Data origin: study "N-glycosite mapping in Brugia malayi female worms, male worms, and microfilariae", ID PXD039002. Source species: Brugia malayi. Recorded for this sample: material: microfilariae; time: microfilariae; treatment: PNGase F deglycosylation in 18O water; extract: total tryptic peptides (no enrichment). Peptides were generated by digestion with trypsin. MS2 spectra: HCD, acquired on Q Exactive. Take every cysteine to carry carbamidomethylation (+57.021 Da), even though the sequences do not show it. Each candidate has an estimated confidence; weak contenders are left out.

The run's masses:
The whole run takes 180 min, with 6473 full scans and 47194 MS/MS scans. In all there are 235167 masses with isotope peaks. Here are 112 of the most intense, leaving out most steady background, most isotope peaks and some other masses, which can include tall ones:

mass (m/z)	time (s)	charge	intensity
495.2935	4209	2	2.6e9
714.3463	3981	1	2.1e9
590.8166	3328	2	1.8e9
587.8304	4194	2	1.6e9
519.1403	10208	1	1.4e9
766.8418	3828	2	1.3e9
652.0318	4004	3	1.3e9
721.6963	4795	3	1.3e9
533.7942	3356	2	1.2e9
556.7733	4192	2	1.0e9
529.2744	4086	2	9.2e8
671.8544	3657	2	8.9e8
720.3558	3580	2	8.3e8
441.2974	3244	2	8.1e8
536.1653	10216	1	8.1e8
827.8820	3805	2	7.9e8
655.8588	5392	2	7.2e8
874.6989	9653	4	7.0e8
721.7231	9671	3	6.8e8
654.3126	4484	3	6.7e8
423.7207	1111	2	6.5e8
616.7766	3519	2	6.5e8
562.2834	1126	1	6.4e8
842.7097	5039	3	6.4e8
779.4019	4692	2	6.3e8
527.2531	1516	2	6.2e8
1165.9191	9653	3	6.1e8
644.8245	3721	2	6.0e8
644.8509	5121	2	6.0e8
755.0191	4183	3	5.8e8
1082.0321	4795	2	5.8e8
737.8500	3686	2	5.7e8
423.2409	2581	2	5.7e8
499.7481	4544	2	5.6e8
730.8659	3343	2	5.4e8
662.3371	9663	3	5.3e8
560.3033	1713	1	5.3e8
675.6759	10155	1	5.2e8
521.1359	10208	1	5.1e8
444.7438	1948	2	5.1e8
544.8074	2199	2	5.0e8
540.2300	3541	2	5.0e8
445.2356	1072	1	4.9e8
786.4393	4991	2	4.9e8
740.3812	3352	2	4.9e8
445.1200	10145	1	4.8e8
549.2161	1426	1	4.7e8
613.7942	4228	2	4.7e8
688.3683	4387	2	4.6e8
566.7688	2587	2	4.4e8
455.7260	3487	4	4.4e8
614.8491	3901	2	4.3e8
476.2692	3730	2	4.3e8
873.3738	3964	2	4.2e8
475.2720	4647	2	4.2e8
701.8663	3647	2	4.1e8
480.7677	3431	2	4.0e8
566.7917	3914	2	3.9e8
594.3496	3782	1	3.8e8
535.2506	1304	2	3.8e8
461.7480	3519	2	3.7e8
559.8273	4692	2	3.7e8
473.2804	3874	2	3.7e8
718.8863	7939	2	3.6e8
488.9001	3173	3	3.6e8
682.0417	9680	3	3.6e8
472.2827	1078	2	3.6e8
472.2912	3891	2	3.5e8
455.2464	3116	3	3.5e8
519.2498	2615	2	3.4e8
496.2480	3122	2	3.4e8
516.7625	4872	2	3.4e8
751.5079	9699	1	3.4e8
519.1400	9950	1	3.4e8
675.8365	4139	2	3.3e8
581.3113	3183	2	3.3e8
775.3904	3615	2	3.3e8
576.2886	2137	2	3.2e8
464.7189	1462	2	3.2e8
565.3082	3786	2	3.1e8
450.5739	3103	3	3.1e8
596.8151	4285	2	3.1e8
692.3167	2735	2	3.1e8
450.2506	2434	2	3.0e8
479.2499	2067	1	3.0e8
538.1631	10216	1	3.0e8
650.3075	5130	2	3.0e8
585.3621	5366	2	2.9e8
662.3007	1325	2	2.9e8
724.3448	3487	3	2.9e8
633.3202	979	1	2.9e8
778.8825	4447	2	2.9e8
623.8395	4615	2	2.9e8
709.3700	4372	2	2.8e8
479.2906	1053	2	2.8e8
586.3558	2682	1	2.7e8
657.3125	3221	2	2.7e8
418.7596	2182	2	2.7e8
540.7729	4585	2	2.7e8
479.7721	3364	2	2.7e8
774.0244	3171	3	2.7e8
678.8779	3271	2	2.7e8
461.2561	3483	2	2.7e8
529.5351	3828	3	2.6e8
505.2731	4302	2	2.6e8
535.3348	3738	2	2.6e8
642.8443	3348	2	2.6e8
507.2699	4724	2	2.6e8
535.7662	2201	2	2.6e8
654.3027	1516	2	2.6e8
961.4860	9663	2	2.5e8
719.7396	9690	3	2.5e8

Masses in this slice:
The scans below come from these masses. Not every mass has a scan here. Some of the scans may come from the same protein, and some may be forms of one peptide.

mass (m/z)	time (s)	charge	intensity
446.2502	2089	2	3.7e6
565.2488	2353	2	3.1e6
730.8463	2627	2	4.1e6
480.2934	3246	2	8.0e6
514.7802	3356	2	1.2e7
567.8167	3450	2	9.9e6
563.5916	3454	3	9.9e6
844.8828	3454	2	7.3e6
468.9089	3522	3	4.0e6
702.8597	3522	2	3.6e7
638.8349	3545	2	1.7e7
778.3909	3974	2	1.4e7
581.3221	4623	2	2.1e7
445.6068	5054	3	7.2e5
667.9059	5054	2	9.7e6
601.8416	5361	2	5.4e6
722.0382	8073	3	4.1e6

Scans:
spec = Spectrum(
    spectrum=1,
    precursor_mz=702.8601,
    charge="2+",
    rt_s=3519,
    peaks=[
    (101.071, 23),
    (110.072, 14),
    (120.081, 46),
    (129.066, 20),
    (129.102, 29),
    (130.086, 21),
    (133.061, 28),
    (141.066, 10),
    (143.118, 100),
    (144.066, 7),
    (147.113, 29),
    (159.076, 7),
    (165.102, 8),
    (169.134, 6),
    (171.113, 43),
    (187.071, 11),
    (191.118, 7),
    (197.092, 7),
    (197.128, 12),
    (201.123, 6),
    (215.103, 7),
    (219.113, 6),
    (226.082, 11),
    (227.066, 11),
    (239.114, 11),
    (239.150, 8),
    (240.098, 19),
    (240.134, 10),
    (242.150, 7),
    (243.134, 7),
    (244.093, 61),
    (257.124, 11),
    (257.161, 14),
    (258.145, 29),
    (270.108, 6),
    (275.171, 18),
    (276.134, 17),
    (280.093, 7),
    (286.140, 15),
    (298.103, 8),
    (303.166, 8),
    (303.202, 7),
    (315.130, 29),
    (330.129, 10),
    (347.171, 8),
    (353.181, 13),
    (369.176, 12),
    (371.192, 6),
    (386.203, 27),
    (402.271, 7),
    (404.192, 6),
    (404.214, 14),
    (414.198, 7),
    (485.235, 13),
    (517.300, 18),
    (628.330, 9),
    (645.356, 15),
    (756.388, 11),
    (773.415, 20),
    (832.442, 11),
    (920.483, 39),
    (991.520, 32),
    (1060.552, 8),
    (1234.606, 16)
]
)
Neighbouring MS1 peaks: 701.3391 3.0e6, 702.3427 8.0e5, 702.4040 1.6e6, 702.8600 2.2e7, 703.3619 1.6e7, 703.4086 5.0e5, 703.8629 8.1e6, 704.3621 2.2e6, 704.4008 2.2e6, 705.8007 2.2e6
Shortlist:
- AVDQAFQQLEQK (confidence 99%)
Matched peaks: 143.12 -> a2, 244.09 -> int(DQ), 120.08 -> F immonium, 171.11 -> b2, 920.48 -> y7, 991.52 -> y8, 147.11 -> y1, 129.10 -> y1-H2O, 258.15 -> a3, 315.13 -> int(DQA), 386.20 -> y3-H2O, 101.07 -> Q immonium, 130.09 -> y1-NH3, 773.42 -> y6, 517.30 -> y4, 275.17 -> y2, 276.13 -> int(FQ), 1234.61 -> y10, 286.14 -> b3, 645.36 -> y5, 257.16 -> y2-H2O, 404.21 -> y3, 353.18 -> int(QLE-H2O), 485.24 -> b5, 756.39 -> y6-NH3, 257.12 -> int(QQ), 628.33 -> y5-NH3, 347.17 -> int(QAF), 215.10 -> int(VD), 414.20 -> b4, 191.12 -> int(AF-CO), 242.15 -> int(QL), 243.13 -> int(LE), 371.19 -> int(QLE), 404.19 -> int(FQQ), 219.11 -> int(AF)

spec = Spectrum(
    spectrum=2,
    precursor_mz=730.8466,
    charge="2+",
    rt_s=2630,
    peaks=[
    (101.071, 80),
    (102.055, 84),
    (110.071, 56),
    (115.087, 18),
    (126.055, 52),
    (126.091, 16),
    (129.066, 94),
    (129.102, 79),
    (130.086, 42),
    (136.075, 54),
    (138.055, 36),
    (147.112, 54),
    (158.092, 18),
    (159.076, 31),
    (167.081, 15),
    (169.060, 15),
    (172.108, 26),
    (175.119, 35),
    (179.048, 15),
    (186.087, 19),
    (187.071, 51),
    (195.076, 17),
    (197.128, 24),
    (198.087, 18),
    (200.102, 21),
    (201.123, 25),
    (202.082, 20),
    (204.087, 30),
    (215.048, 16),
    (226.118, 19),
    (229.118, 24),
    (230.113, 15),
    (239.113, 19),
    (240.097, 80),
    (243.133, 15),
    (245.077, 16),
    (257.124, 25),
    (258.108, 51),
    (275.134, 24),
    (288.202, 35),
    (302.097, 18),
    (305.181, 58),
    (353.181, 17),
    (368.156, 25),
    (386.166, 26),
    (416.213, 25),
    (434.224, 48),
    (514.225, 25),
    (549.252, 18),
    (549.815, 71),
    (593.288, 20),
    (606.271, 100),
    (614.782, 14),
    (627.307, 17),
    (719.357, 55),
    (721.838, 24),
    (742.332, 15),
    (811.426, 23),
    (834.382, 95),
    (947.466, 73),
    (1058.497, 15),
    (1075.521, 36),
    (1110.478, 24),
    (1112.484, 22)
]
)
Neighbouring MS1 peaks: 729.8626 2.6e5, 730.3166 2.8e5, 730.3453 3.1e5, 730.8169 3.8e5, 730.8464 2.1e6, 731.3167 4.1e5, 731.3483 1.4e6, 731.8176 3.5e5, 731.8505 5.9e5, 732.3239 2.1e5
Shortlist:
- AGEQQLDIGDEGTK (confidence 99%)
Matched peaks: 606.27 -> y6, 834.38 -> y8, 129.07 -> b2, 102.06 -> E immonium, 240.10 -> b3-H2O, 101.07 -> a2, 129.10 -> y1-H2O, 947.47 -> y9, 305.18 -> y3, 719.36 -> y7, 147.11 -> y1, 258.11 -> b3, 187.07 -> int(GE), 434.22 -> y4, 130.09 -> y1-NH3, 1075.52 -> y10, 159.08 -> int(GT), 386.17 -> b4, 257.12 -> int(QQ), 201.12 -> int(LD-CO), 514.23 -> b5, 416.21 -> y4-H2O, 368.16 -> b4-H2O, 721.84 -> prec-H2O(2+), 229.12 -> int(LD), 593.29 -> y11-H2O(2+), 549.25 -> y5, 302.10 -> int(GDE), 627.31 -> b6, 245.08 -> int(DE), 742.33 -> b7, 1058.50 -> y10-NH3, 230.11 -> a3, 169.06 -> int(GE-H2O)

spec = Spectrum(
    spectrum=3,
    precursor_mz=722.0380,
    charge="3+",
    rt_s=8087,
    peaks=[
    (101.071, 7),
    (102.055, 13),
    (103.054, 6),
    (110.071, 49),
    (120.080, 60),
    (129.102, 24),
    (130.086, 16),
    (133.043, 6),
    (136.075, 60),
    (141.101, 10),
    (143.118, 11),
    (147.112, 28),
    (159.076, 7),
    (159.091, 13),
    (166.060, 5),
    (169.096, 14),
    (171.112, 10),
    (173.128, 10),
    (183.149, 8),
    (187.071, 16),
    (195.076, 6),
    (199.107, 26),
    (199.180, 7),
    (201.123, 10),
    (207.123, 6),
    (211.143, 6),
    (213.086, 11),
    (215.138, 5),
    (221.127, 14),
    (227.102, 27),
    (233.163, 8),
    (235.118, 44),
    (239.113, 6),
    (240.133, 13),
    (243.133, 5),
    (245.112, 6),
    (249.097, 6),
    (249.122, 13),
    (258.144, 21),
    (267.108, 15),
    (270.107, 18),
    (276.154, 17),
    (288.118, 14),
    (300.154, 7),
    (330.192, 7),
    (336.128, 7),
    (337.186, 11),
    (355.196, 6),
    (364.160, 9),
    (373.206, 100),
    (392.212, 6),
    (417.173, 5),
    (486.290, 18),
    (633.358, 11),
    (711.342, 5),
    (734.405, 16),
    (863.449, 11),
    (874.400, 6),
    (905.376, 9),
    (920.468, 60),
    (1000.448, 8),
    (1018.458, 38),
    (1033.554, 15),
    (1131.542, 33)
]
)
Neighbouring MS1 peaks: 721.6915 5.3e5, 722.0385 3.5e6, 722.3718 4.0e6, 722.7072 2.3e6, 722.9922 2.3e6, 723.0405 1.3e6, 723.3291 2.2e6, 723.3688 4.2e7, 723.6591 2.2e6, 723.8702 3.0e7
Shortlist:
- IPHESFYSGILGETFLPEK (confidence 99%)
Matched peaks: 373.21 -> y3, 136.08 -> Y immonium, 120.08 -> F immonium, 920.47 -> y8, 110.07 -> H immonium, 235.12 -> int(PH), 1018.46 -> b9, 1131.54 -> b10, 147.11 -> y1, 227.10 -> int(PE), 199.11 -> int(PE-CO), 129.10 -> y1-H2O, 258.14 -> y2-H2O, 270.11 -> int(GET-H2O), 486.29 -> y4, 276.15 -> y2, 734.41 -> y6, 130.09 -> y1-NH3, 187.07 -> int(GE), 1033.55 -> y9, 267.11 -> int(HE), 221.13 -> int(TF-CO), 288.12 -> int(GET), 102.06 -> E immonium, 249.12 -> int(TF), 863.45 -> y7, 633.36 -> y5, 143.12 -> int(GI-CO), 171.11 -> int(GI), 364.16 -> int(PHE), 1000.45 -> b9-H2O, 183.15 -> a2, 330.19 -> b3-H2O, 300.15 -> int(LGE), 159.08 -> int(GE-CO), 355.20 -> y3-H2O, 239.11 -> int(HE-CO), 211.14 -> b2, 874.40 -> b7, 207.12 -> int(PH-CO), 249.10 -> int(HE-H2O), 711.34 -> b6

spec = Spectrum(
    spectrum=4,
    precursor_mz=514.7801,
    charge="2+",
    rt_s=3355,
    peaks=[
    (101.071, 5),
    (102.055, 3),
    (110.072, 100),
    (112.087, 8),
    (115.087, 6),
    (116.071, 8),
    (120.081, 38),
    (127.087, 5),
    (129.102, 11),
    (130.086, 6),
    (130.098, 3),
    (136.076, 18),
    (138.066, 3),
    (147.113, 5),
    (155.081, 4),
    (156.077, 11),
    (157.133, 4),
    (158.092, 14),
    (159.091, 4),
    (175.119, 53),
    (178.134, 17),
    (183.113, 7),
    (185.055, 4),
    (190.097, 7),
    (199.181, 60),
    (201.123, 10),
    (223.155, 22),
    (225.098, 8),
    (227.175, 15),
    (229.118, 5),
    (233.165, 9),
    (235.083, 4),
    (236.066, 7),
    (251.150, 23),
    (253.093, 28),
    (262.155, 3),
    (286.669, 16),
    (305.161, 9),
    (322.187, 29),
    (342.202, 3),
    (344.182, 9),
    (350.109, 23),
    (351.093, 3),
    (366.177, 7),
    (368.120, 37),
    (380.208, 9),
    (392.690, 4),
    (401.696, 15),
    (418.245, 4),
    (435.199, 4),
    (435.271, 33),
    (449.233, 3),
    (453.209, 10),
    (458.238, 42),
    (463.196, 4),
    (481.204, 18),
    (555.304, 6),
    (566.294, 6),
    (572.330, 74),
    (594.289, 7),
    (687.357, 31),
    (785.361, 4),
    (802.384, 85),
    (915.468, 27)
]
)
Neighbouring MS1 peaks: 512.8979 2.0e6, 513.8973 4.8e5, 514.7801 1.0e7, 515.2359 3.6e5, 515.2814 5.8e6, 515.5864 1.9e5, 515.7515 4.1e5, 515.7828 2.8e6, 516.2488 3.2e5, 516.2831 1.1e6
Shortlist:
- ILDDHLFR (confidence 99%)
Matched peaks: 110.07 -> H immonium, 802.38 -> y6, 572.33 -> y4, 199.18 -> a2, 175.12 -> y1, 458.24 -> y7(2+), 120.08 -> F immonium, 368.12 -> int(DDH), 435.27 -> y3, 687.36 -> y5, 322.19 -> y2, 253.09 -> int(DH), 915.47 -> y7, 251.15 -> int(HL), 223.16 -> int(HL-CO), 481.20 -> int(LDDH), 286.67 -> y4(2+), 401.70 -> y6(2+), 227.18 -> b2, 158.09 -> y1-NH3, 201.12 -> int(LD-CO), 305.16 -> y2-NH3, 344.18 -> y5(2+), 225.10 -> int(DH-CO), 112.09 -> R-NH3 immonium, 594.29 -> b5, 366.18 -> int(DHL), 555.30 -> y4-NH3, 566.29 -> a5, 229.12 -> int(LD), 785.36 -> y6-NH3, 392.69 -> y6-H2O(2+), 418.25 -> y3-NH3, 449.23 -> y7-H2O(2+), 342.20 -> b3

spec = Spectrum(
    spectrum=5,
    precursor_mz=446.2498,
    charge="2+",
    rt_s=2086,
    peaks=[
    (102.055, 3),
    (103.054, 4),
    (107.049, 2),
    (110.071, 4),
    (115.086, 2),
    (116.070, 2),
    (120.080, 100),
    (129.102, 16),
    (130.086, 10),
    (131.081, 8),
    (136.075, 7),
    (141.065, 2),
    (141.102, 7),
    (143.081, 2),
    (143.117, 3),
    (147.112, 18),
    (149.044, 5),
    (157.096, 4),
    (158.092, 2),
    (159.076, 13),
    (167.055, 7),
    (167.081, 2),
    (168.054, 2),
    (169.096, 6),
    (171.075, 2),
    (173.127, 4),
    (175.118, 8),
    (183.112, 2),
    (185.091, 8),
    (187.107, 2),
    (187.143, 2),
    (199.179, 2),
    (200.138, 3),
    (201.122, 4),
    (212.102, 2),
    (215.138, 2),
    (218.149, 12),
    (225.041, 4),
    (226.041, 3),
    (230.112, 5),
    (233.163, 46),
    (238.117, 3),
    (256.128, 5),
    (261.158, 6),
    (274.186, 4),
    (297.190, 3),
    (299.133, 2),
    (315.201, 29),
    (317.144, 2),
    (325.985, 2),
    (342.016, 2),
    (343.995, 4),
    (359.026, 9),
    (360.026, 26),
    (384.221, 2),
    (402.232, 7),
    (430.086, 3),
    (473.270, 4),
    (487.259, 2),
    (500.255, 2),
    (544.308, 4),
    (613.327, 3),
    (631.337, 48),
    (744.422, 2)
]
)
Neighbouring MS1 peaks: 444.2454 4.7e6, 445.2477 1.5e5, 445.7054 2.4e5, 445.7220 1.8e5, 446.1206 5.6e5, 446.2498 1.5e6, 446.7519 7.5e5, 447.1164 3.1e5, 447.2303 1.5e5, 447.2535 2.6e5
Shortlist:
- FISAASPAK (confidence 99%)
Matched peaks: 120.08 -> F immonium, 631.34 -> y7, 233.16 -> a2, 315.20 -> y3, 147.11 -> y1, 129.10 -> y1-H2O, 159.08 -> int(SA), 218.15 -> y2, 130.09 -> y1-NH3, 185.09 -> int(SP), 131.08 -> int(SA-CO), 141.10 -> int(PA-CO), 402.23 -> y4, 169.10 -> int(PA), 261.16 -> b2, 230.11 -> int(SAA), 256.13 -> int(ASP), 157.10 -> int(SP-CO), 473.27 -> y5, 201.12 -> y2-NH3, 544.31 -> y6, 297.19 -> y3-H2O, 613.33 -> y7-H2O, 238.12 -> int(ASP-H2O), 200.14 -> y2-H2O, 167.08 -> int(SP-H2O), 317.14 -> int(SAAS), 143.08 -> int(AA), 744.42 -> y8, 115.09 -> int(AA-CO), 212.10 -> int(SAA-H2O), 141.07 -> int(SA-H2O), 384.22 -> y4-H2O

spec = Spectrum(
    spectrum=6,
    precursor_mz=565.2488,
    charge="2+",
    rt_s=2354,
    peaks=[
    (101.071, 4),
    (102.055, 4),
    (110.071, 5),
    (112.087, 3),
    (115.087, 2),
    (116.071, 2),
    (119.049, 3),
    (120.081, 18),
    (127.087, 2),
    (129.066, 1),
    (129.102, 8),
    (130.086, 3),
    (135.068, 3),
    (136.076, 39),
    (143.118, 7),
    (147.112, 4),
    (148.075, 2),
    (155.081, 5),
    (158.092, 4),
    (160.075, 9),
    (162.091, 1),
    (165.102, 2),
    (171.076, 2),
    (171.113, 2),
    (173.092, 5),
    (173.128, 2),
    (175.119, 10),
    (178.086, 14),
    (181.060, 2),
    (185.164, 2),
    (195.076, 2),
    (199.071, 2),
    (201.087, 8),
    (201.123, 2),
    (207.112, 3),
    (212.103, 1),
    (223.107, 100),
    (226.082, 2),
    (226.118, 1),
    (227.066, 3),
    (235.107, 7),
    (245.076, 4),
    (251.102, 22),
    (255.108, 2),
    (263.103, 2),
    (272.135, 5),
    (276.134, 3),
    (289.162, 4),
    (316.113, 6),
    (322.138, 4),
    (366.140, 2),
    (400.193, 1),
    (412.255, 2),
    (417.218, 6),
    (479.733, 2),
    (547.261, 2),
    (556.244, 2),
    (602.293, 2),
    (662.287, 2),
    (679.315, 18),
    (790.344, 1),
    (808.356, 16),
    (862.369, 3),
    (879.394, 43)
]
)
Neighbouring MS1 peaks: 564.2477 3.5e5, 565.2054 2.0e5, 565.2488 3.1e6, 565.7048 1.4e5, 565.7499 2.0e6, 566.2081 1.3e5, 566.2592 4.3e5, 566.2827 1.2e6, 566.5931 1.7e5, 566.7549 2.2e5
Shortlist:
- SYAEDFQNR (confidence 99%)
Matched peaks: 223.11 -> a2, 879.39 -> y7, 136.08 -> Y immonium, 251.10 -> b2, 120.08 -> F immonium, 679.32 -> y5, 808.36 -> y6, 175.12 -> y1, 201.09 -> int(AE), 235.11 -> int(YA), 417.22 -> y3, 316.11 -> int(AED), 272.14 -> y2-NH3, 173.09 -> int(AE-CO), 289.16 -> y2, 102.06 -> E immonium, 158.09 -> y1-NH3, 101.07 -> Q immonium, 322.14 -> b3, 245.08 -> int(ED), 112.09 -> R-NH3 immonium, 227.07 -> int(ED-H2O), 276.13 -> int(FQ), 207.11 -> int(YA-CO), 862.37 -> y7-NH3, 547.26 -> y4-NH3, 556.24 -> prec-H2O(2+), 263.10 -> int(DF), 662.29 -> y5-NH3, 400.19 -> y3-NH3, 790.34 -> y6-H2O

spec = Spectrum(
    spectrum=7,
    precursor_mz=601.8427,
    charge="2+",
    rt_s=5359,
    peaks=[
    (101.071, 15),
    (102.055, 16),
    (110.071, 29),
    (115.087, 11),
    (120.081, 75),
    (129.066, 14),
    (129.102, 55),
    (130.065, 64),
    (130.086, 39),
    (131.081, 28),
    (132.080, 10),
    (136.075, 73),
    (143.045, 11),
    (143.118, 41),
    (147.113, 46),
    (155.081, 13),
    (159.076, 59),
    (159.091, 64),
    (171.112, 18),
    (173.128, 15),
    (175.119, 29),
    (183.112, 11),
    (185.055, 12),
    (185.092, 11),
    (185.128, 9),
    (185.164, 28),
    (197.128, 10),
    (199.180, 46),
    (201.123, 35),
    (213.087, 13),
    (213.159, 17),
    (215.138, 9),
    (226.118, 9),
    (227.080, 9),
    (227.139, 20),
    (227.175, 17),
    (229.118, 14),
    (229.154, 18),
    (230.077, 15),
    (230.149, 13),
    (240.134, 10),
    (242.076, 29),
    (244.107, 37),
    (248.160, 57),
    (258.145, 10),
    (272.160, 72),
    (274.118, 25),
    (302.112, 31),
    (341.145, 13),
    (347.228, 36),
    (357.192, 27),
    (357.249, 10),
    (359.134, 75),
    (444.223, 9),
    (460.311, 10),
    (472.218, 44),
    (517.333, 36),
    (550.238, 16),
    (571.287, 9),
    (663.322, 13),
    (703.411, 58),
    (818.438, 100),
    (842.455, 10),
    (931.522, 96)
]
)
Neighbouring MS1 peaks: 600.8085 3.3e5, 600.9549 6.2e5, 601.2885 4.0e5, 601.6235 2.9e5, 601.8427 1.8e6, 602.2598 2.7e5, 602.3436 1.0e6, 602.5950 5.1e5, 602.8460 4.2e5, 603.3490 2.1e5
Shortlist:
- TGIIDWGLVTK (confidence 99%)
Matched peaks: 818.44 -> y7, 931.52 -> y8, 359.13 -> int(DWG), 272.16 -> b3, 159.09 -> W immonium, 159.08 -> b2, 703.41 -> y6, 248.16 -> y2, 129.10 -> y1-H2O, 147.11 -> y1, 472.22 -> int(IDWG), 130.09 -> y1-NH3, 517.33 -> y5, 347.23 -> y3, 131.08 -> a2, 357.19 -> int(WGL), 230.15 -> y2-H2O, 460.31 -> y4

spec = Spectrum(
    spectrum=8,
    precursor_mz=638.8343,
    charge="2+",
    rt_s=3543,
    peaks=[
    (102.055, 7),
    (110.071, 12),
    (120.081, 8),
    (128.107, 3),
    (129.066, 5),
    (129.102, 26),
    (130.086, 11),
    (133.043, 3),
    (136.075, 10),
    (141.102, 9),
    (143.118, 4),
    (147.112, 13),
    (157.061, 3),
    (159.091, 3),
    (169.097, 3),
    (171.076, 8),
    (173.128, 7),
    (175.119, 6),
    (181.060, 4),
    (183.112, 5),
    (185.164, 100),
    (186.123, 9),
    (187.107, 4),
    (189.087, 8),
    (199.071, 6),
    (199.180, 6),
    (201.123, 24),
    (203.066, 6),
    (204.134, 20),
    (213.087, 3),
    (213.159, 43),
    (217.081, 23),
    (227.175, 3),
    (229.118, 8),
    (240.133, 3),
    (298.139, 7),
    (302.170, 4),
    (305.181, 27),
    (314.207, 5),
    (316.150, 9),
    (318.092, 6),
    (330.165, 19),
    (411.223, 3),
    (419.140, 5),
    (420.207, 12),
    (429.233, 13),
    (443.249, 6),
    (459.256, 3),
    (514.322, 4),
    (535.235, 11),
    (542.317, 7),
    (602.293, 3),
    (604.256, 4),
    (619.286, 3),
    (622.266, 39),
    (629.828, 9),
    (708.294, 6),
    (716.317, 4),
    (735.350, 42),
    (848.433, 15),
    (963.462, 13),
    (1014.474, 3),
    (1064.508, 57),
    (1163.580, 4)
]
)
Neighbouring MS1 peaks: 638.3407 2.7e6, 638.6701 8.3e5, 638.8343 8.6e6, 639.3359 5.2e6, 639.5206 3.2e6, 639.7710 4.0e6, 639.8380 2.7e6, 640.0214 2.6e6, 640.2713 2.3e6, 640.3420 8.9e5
Shortlist:
- IVTDIISDDTGK (confidence 99%)
Matched peaks: 185.16 -> a2, 1064.51 -> y10, 213.16 -> b2, 735.35 -> y7, 622.27 -> y6, 305.18 -> y3, 129.10 -> y1-H2O, 201.12 -> int(VT), 217.08 -> int(TD), 204.13 -> y2, 330.17 -> int(TDI), 848.43 -> y8, 147.11 -> y1, 429.23 -> b4, 963.46 -> y9, 420.21 -> y4, 130.09 -> y1-NH3, 535.24 -> y5, 629.83 -> prec-H2O(2+), 186.12 -> y2-H2O, 316.15 -> int(VTD), 229.12 -> int(DI), 189.09 -> int(TD-CO), 173.13 -> int(VT-CO), 542.32 -> b5, 298.14 -> int(VTD-H2O), 443.25 -> int(TDII), 318.09 -> int(SDD), 199.07 -> int(TD-H2O), 199.18 -> int(II-CO), 203.07 -> int(SD), 183.11 -> int(VT-H2O), 314.21 -> b3, 419.14 -> int(SDDT), 1163.58 -> y11, 604.26 -> y6-H2O, 187.11 -> y2-NH3, 514.32 -> a5, 411.22 -> b4-H2O, 227.18 -> int(II)

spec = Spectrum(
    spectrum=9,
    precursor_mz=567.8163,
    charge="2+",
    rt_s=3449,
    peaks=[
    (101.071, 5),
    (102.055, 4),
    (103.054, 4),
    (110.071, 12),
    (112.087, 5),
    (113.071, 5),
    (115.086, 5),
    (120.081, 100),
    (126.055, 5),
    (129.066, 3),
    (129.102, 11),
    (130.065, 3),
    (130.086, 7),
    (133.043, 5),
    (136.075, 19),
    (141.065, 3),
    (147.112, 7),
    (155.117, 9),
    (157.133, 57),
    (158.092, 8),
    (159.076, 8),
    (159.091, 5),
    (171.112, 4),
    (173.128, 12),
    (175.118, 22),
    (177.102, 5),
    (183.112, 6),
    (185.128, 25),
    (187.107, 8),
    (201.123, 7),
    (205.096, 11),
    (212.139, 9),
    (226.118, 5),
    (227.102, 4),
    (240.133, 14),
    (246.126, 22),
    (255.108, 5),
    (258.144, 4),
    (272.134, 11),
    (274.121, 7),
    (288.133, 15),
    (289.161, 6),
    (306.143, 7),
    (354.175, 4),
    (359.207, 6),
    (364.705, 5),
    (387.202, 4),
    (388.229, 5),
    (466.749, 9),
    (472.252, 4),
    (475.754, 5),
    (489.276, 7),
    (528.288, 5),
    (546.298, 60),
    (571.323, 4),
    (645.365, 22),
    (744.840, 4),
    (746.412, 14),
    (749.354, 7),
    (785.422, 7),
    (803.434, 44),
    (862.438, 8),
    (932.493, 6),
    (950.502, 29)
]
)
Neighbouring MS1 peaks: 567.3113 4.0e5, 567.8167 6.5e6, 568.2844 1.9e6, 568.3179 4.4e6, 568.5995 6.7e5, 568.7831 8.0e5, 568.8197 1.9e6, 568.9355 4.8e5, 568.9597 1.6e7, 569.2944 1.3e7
Shortlist:
- ALFGTVGTVNR (confidence 99%)
Matched peaks: 120.08 -> F immonium, 546.30 -> y5, 157.13 -> a2, 803.43 -> y8, 950.50 -> y9, 185.13 -> b2, 645.37 -> y6, 175.12 -> y1, 288.13 -> int(FGT-H2O), 746.41 -> y7, 240.13 -> int(GTV-H2O), 173.13 -> int(TV-CO), 272.13 -> y2-NH3, 205.10 -> int(FG), 466.75 -> y9-H2O(2+), 158.09 -> y1-NH3, 159.08 -> int(GT), 489.28 -> y4, 306.14 -> int(FGT), 201.12 -> int(TV), 785.42 -> y8-H2O, 932.49 -> y9-H2O, 183.11 -> int(TV-H2O), 289.16 -> y2, 388.23 -> y3, 475.75 -> y9(2+), 364.71 -> y7-H2O(2+), 112.09 -> R-NH3 immonium, 528.29 -> y5-H2O, 177.10 -> int(FG-CO), 258.14 -> int(GTV), 472.25 -> b5-H2O, 571.32 -> b6-H2O, 141.07 -> int(GT-H2O)

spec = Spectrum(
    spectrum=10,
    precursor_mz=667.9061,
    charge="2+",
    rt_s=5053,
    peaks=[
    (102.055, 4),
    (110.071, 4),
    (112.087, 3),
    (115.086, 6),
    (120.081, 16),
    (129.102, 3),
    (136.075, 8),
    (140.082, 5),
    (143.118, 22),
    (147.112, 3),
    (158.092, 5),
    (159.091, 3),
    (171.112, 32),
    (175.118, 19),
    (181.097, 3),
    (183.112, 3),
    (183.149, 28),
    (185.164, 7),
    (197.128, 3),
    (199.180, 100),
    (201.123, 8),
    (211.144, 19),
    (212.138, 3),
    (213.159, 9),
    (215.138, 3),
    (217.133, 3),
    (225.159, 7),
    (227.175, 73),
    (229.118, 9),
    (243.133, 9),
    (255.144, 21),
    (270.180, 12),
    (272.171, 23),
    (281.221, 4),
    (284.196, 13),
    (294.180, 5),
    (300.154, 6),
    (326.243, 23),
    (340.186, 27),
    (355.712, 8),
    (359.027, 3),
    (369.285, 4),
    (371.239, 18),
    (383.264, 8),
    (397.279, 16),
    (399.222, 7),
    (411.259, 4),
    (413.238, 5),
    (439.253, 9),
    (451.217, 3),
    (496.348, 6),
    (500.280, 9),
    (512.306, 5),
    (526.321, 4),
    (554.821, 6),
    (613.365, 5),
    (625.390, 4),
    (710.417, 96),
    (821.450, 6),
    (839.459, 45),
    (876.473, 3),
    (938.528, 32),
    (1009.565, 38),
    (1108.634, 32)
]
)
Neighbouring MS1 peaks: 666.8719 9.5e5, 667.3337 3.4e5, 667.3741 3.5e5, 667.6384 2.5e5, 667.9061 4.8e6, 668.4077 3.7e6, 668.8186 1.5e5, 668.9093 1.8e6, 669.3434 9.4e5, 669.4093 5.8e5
Shortlist:
- LIVAVEPIEVPR (confidence 99%)
Matched peaks: 199.18 -> a2, 710.42 -> y6, 227.18 -> b2, 839.46 -> y7, 1009.57 -> y9, 938.53 -> y8, 1108.63 -> y10, 171.11 -> int(VA), 183.15 -> int(PI-CO), 340.19 -> int(EPI), 326.24 -> b3, 272.17 -> y2, 143.12 -> int(VA-CO), 255.14 -> y2-NH3, 211.14 -> int(PI), 175.12 -> y1, 371.24 -> y3, 397.28 -> b4, 284.20 -> int(IVA), 270.18 -> int(VAV), 229.12 -> int(VE), 213.16 -> int(IV), 243.13 -> int(IE), 439.25 -> int(VEPI), 500.28 -> y4, 383.26 -> int(IVAV), 201.12 -> int(VE-CO), 355.71 -> y6(2+), 399.22 -> int(VAVE), 185.16 -> int(IV-CO), 821.45 -> y7-H2O, 554.82 -> y10(2+), 300.15 -> int(AVE), 496.35 -> b5, 158.09 -> y1-NH3, 613.37 -> y5, 369.29 -> a4, 625.39 -> b6, 102.06 -> E immonium, 215.14 -> int(IE-CO), 197.13 -> int(VP), 112.09 -> R-NH3 immonium

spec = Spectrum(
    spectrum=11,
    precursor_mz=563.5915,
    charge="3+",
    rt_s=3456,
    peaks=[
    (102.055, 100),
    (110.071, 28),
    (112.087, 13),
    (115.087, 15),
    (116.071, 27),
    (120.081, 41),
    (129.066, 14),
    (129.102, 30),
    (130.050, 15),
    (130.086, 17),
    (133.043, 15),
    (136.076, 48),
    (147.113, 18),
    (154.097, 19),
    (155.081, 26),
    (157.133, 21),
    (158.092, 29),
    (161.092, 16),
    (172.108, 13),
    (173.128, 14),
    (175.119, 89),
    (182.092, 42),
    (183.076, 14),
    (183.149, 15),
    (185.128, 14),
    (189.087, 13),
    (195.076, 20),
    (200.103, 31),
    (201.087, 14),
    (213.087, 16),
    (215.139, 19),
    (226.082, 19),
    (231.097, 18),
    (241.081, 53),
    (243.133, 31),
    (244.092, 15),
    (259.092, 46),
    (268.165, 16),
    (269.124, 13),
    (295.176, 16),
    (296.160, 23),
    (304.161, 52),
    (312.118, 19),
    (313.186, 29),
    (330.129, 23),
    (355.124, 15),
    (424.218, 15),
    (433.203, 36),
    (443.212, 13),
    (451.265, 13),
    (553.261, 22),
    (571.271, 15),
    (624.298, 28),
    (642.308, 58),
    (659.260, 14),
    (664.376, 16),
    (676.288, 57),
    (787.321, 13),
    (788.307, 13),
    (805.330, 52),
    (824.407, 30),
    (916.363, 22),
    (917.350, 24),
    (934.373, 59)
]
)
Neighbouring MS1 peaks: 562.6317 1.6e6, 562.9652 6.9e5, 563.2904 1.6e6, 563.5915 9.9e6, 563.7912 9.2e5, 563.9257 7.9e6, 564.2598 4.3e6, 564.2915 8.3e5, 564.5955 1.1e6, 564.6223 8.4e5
Shortlist:
- QAIEEAIEENEEER (confidence 99%)
Matched peaks: 102.06 -> E immonium, 175.12 -> y1, 934.37 -> y7, 642.31 -> b6, 676.29 -> y5, 241.08 -> int(EE-H2O), 304.16 -> y2, 805.33 -> y6, 259.09 -> int(EE), 182.09 -> b2-H2O, 433.20 -> y3, 200.10 -> b2, 243.13 -> int(IE), 313.19 -> b3, 158.09 -> y1-NH3, 624.30 -> b6-H2O, 917.35 -> y7-NH3, 296.16 -> b3-NH3, 330.13 -> int(EEA), 916.36 -> y7-H2O, 553.26 -> b5-H2O, 157.13 -> int(AI-CO), 215.14 -> int(IE-CO), 312.12 -> int(EEA-H2O), 226.08 -> int(EN-H2O), 231.10 -> int(EE-CO), 295.18 -> b3-H2O, 424.22 -> b4-H2O, 571.27 -> b5, 244.09 -> int(EN), 659.26 -> y5-NH3, 201.09 -> int(EA), 185.13 -> int(AI), 183.08 -> b2-NH3, 443.21 -> int(AIEE), 172.11 -> a2, 788.31 -> y6-NH3, 787.32 -> y6-H2O, 112.09 -> R-NH3 immonium

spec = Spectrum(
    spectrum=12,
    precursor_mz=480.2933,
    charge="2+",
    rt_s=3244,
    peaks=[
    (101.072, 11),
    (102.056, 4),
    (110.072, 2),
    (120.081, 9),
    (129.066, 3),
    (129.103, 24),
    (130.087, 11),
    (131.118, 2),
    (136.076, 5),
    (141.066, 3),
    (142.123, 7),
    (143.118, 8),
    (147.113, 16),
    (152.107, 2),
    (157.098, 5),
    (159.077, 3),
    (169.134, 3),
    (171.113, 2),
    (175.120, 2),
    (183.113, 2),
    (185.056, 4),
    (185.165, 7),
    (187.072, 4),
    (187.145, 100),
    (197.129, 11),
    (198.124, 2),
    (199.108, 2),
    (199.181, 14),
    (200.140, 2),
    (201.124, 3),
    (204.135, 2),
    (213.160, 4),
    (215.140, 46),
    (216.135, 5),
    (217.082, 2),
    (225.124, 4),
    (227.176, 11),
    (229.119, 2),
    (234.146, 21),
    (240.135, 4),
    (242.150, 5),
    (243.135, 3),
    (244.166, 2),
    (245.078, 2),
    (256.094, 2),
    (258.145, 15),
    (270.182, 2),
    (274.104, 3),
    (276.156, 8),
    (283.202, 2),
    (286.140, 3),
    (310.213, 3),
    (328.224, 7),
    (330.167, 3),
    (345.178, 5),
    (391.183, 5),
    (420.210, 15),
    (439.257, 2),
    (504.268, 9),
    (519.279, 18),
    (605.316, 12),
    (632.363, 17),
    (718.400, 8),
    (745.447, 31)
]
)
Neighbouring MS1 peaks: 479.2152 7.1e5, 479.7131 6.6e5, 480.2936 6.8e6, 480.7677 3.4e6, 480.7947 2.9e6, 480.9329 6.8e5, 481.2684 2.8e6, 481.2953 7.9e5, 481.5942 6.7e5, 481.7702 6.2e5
Shortlist:
- TLLLVGESK (confidence 99%)
Matched peaks: 187.15 -> a2, 215.14 -> b2, 745.45 -> y7, 129.10 -> y1-H2O, 234.15 -> y2, 519.28 -> y5, 632.36 -> y6, 147.11 -> y1, 420.21 -> y4, 199.18 -> int(LL-CO), 130.09 -> y1-NH3, 197.13 -> b2-H2O, 227.18 -> int(LL), 328.22 -> b3, 185.17 -> int(LV-CO), 216.14 -> y2-H2O, 345.18 -> y3-H2O, 157.10 -> int(VG), 102.06 -> E immonium, 213.16 -> int(LV), 187.07 -> int(GE), 274.10 -> int(GES), 286.14 -> int(VGE), 310.21 -> b3-H2O, 159.08 -> int(GE-CO), 270.18 -> int(LVG), 217.08 -> int(ES), 256.09 -> int(GES-H2O)

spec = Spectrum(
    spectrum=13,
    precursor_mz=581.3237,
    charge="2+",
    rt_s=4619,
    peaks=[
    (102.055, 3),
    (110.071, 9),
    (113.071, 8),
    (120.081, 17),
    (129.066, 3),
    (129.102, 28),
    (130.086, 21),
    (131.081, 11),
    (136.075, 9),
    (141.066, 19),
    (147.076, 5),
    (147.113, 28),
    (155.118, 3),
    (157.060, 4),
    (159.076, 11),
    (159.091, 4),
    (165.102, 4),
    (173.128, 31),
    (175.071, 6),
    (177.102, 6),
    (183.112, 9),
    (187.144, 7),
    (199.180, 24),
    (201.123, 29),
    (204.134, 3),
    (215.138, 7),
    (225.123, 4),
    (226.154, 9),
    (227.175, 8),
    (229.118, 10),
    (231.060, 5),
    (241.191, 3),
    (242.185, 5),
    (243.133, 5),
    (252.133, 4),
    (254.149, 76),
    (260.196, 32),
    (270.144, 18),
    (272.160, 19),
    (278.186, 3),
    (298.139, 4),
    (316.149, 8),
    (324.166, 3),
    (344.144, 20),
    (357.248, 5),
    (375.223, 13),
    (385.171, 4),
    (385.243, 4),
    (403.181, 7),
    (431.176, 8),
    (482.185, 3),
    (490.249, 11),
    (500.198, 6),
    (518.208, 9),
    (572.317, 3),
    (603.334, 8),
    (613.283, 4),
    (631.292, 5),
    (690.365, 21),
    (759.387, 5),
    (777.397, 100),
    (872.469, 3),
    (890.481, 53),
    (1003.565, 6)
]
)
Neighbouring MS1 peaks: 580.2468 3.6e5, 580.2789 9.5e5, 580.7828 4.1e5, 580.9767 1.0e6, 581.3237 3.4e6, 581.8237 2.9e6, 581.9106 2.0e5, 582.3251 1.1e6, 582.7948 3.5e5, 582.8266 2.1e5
Shortlist:
- GTIISSLDDLK (confidence 99%)
Matched peaks: 777.40 -> y7, 254.15 -> b3-H2O, 890.48 -> y8, 260.20 -> y2, 173.13 -> int(IS-CO), 201.12 -> int(IS), 129.10 -> y1-H2O, 147.11 -> y1, 199.18 -> int(II-CO), 690.37 -> y6, 130.09 -> y1-NH3, 344.14 -> int(LDD), 272.16 -> b3, 141.07 -> b2-H2O, 375.22 -> y3, 159.08 -> b2, 490.25 -> y4, 131.08 -> a2, 229.12 -> int(LD), 183.11 -> int(IS-H2O), 227.18 -> int(II), 431.18 -> int(SLDD), 603.33 -> y5, 316.15 -> int(SLD), 215.14 -> int(TI), 403.18 -> int(SSLD), 187.14 -> int(TI-CO), 1003.57 -> y9, 175.07 -> int(SS), 231.06 -> int(DD), 357.25 -> a4, 147.08 -> int(SS-CO), 759.39 -> y7-H2O, 242.19 -> y2-H2O, 385.24 -> b4, 298.14 -> int(SLD-H2O), 157.06 -> int(SS-H2O), 872.47 -> y8-H2O, 572.32 -> prec-H2O(2+)

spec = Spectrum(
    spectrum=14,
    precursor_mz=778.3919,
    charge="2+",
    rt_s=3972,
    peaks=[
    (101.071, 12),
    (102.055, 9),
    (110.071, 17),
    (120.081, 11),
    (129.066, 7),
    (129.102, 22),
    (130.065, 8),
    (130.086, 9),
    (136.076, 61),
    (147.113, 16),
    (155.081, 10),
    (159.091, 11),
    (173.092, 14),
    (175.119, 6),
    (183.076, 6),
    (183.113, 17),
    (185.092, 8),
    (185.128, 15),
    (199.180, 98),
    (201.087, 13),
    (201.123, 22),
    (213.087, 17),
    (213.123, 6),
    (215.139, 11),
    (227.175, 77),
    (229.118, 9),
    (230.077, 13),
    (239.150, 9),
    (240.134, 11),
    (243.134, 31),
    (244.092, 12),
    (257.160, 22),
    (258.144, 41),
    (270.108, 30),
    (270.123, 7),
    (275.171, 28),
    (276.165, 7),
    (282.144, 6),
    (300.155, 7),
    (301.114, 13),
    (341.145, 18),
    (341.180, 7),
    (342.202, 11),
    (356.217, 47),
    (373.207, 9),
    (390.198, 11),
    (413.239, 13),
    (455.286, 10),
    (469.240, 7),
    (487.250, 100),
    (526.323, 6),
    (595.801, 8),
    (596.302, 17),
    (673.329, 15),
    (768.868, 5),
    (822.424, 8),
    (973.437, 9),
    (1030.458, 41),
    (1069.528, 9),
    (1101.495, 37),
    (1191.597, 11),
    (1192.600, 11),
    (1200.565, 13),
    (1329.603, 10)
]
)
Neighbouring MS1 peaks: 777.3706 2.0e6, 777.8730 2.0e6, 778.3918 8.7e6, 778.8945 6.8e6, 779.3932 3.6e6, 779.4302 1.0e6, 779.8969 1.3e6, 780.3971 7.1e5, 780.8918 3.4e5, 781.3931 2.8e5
Shortlist:
- ILEVAGGDQWPDQK (confidence 99%)
Matched peaks: 487.25 -> y4, 199.18 -> a2, 227.18 -> b2, 356.22 -> b3, 1030.46 -> y9, 258.14 -> y2-NH3, 1101.50 -> y10, 243.13 -> int(LE), 275.17 -> y2, 129.10 -> y1-H2O, 257.16 -> y2-H2O, 201.12 -> int(EV-CO), 341.15 -> int(PDQ), 213.09 -> int(PD), 147.11 -> y1, 673.33 -> y5, 230.08 -> int(GGD), 413.24 -> int(LEVA), 1200.57 -> y11, 301.11 -> int(GDQ), 101.07 -> Q immonium, 244.09 -> int(DQ), 342.20 -> int(LEV), 215.14 -> int(LE-CO), 159.09 -> W immonium, 390.20 -> y3, 455.29 -> b4, 1329.60 -> y12, 1069.53 -> b10, 102.06 -> E immonium, 130.09 -> y1-NH3, 229.12 -> int(EV), 973.44 -> y8, 185.09 -> int(PD-CO), 129.07 -> int(AG), 469.24 -> y4-H2O, 300.16 -> int(EVA), 526.32 -> b5, 282.14 -> int(EVA-H2O)

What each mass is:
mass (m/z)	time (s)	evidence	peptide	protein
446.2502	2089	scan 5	FISAASPAK	Bm3347 (A0A0H5S1Z9)
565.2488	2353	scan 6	SYAEDFQNR	L-2-hydroxyglutarate dehydrogenase, mitochondrial (A0A4E9FV65)
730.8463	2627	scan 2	AGEQQLDIGDEGTK	Bm1_08615
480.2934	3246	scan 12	TLLLVGESK	L-2-hydroxyglutarate dehydrogenase, mitochondrial (A0A4E9FV65)
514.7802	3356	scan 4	ILDDHLFR	Bm3347 (A0A0H5S1Z9)
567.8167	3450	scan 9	ALFGTVGTVNR	Bm1_08615
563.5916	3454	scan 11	QAIEEAIEENEEER	Bm3347 (A0A0H5S1Z9)
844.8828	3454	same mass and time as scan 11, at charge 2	QAIEEAIEENEEER	Bm3347 (A0A0H5S1Z9)
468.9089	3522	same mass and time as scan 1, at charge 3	AVDQAFQQLEQK	Receptor expression-enhancing protein (A0A0K0JER4)
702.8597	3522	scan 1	AVDQAFQQLEQK	Receptor expression-enhancing protein (A0A0K0JER4)
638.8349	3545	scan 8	IVTDIISDDTGK	Bm1_08615
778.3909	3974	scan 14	ILEVAGGDQWPDQK	Receptor expression-enhancing protein (A0A0K0JER4)
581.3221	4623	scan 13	GTIISSLDDLK	Receptor expression-enhancing protein (A0A0K0JER4)
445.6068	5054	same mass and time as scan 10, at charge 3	LIVAVEPIEVPR	L-2-hydroxyglutarate dehydrogenase, mitochondrial (A0A4E9FV65)
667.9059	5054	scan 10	LIVAVEPIEVPR	L-2-hydroxyglutarate dehydrogenase, mitochondrial (A0A4E9FV65)
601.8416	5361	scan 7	TGIIDWGLVTK	L-2-hydroxyglutarate dehydrogenase, mitochondrial (A0A4E9FV65)
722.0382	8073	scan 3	IPHESFYSGILGETFLPEK	Bm3347 (A0A0H5S1Z9)

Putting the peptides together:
- Scans 1, 13 and 14: 3 peptides of Receptor expression-enhancing protein (Bm4457, A0A0K0JER4). These scans cover residues 6-19, 26-36 and 50-61 of its 192 residues.
- Scans 2, 8 and 9: 3 peptides of Eukaryotic translation initiation factor 3 subunit G (Bm1_08615, A8NS61). These scans cover residues 46-57, 114-127 and 226-236 of its 287 residues.
- Scans 3, 4, 5 and 11: 4 peptides of Bm3347 (Bm3347, A0A0H5S1Z9). These scans cover residues 35-67, 76-84 and 208-215 of its 402 residues.
- Scans 6, 7, 10 and 12: 4 peptides of L-2-hydroxyglutarate dehydrogenase, mitochondrial (Bm6576, A0A4E9FV65). These scans cover residues 129-140, 182-201 and 213-221 of its 488 residues.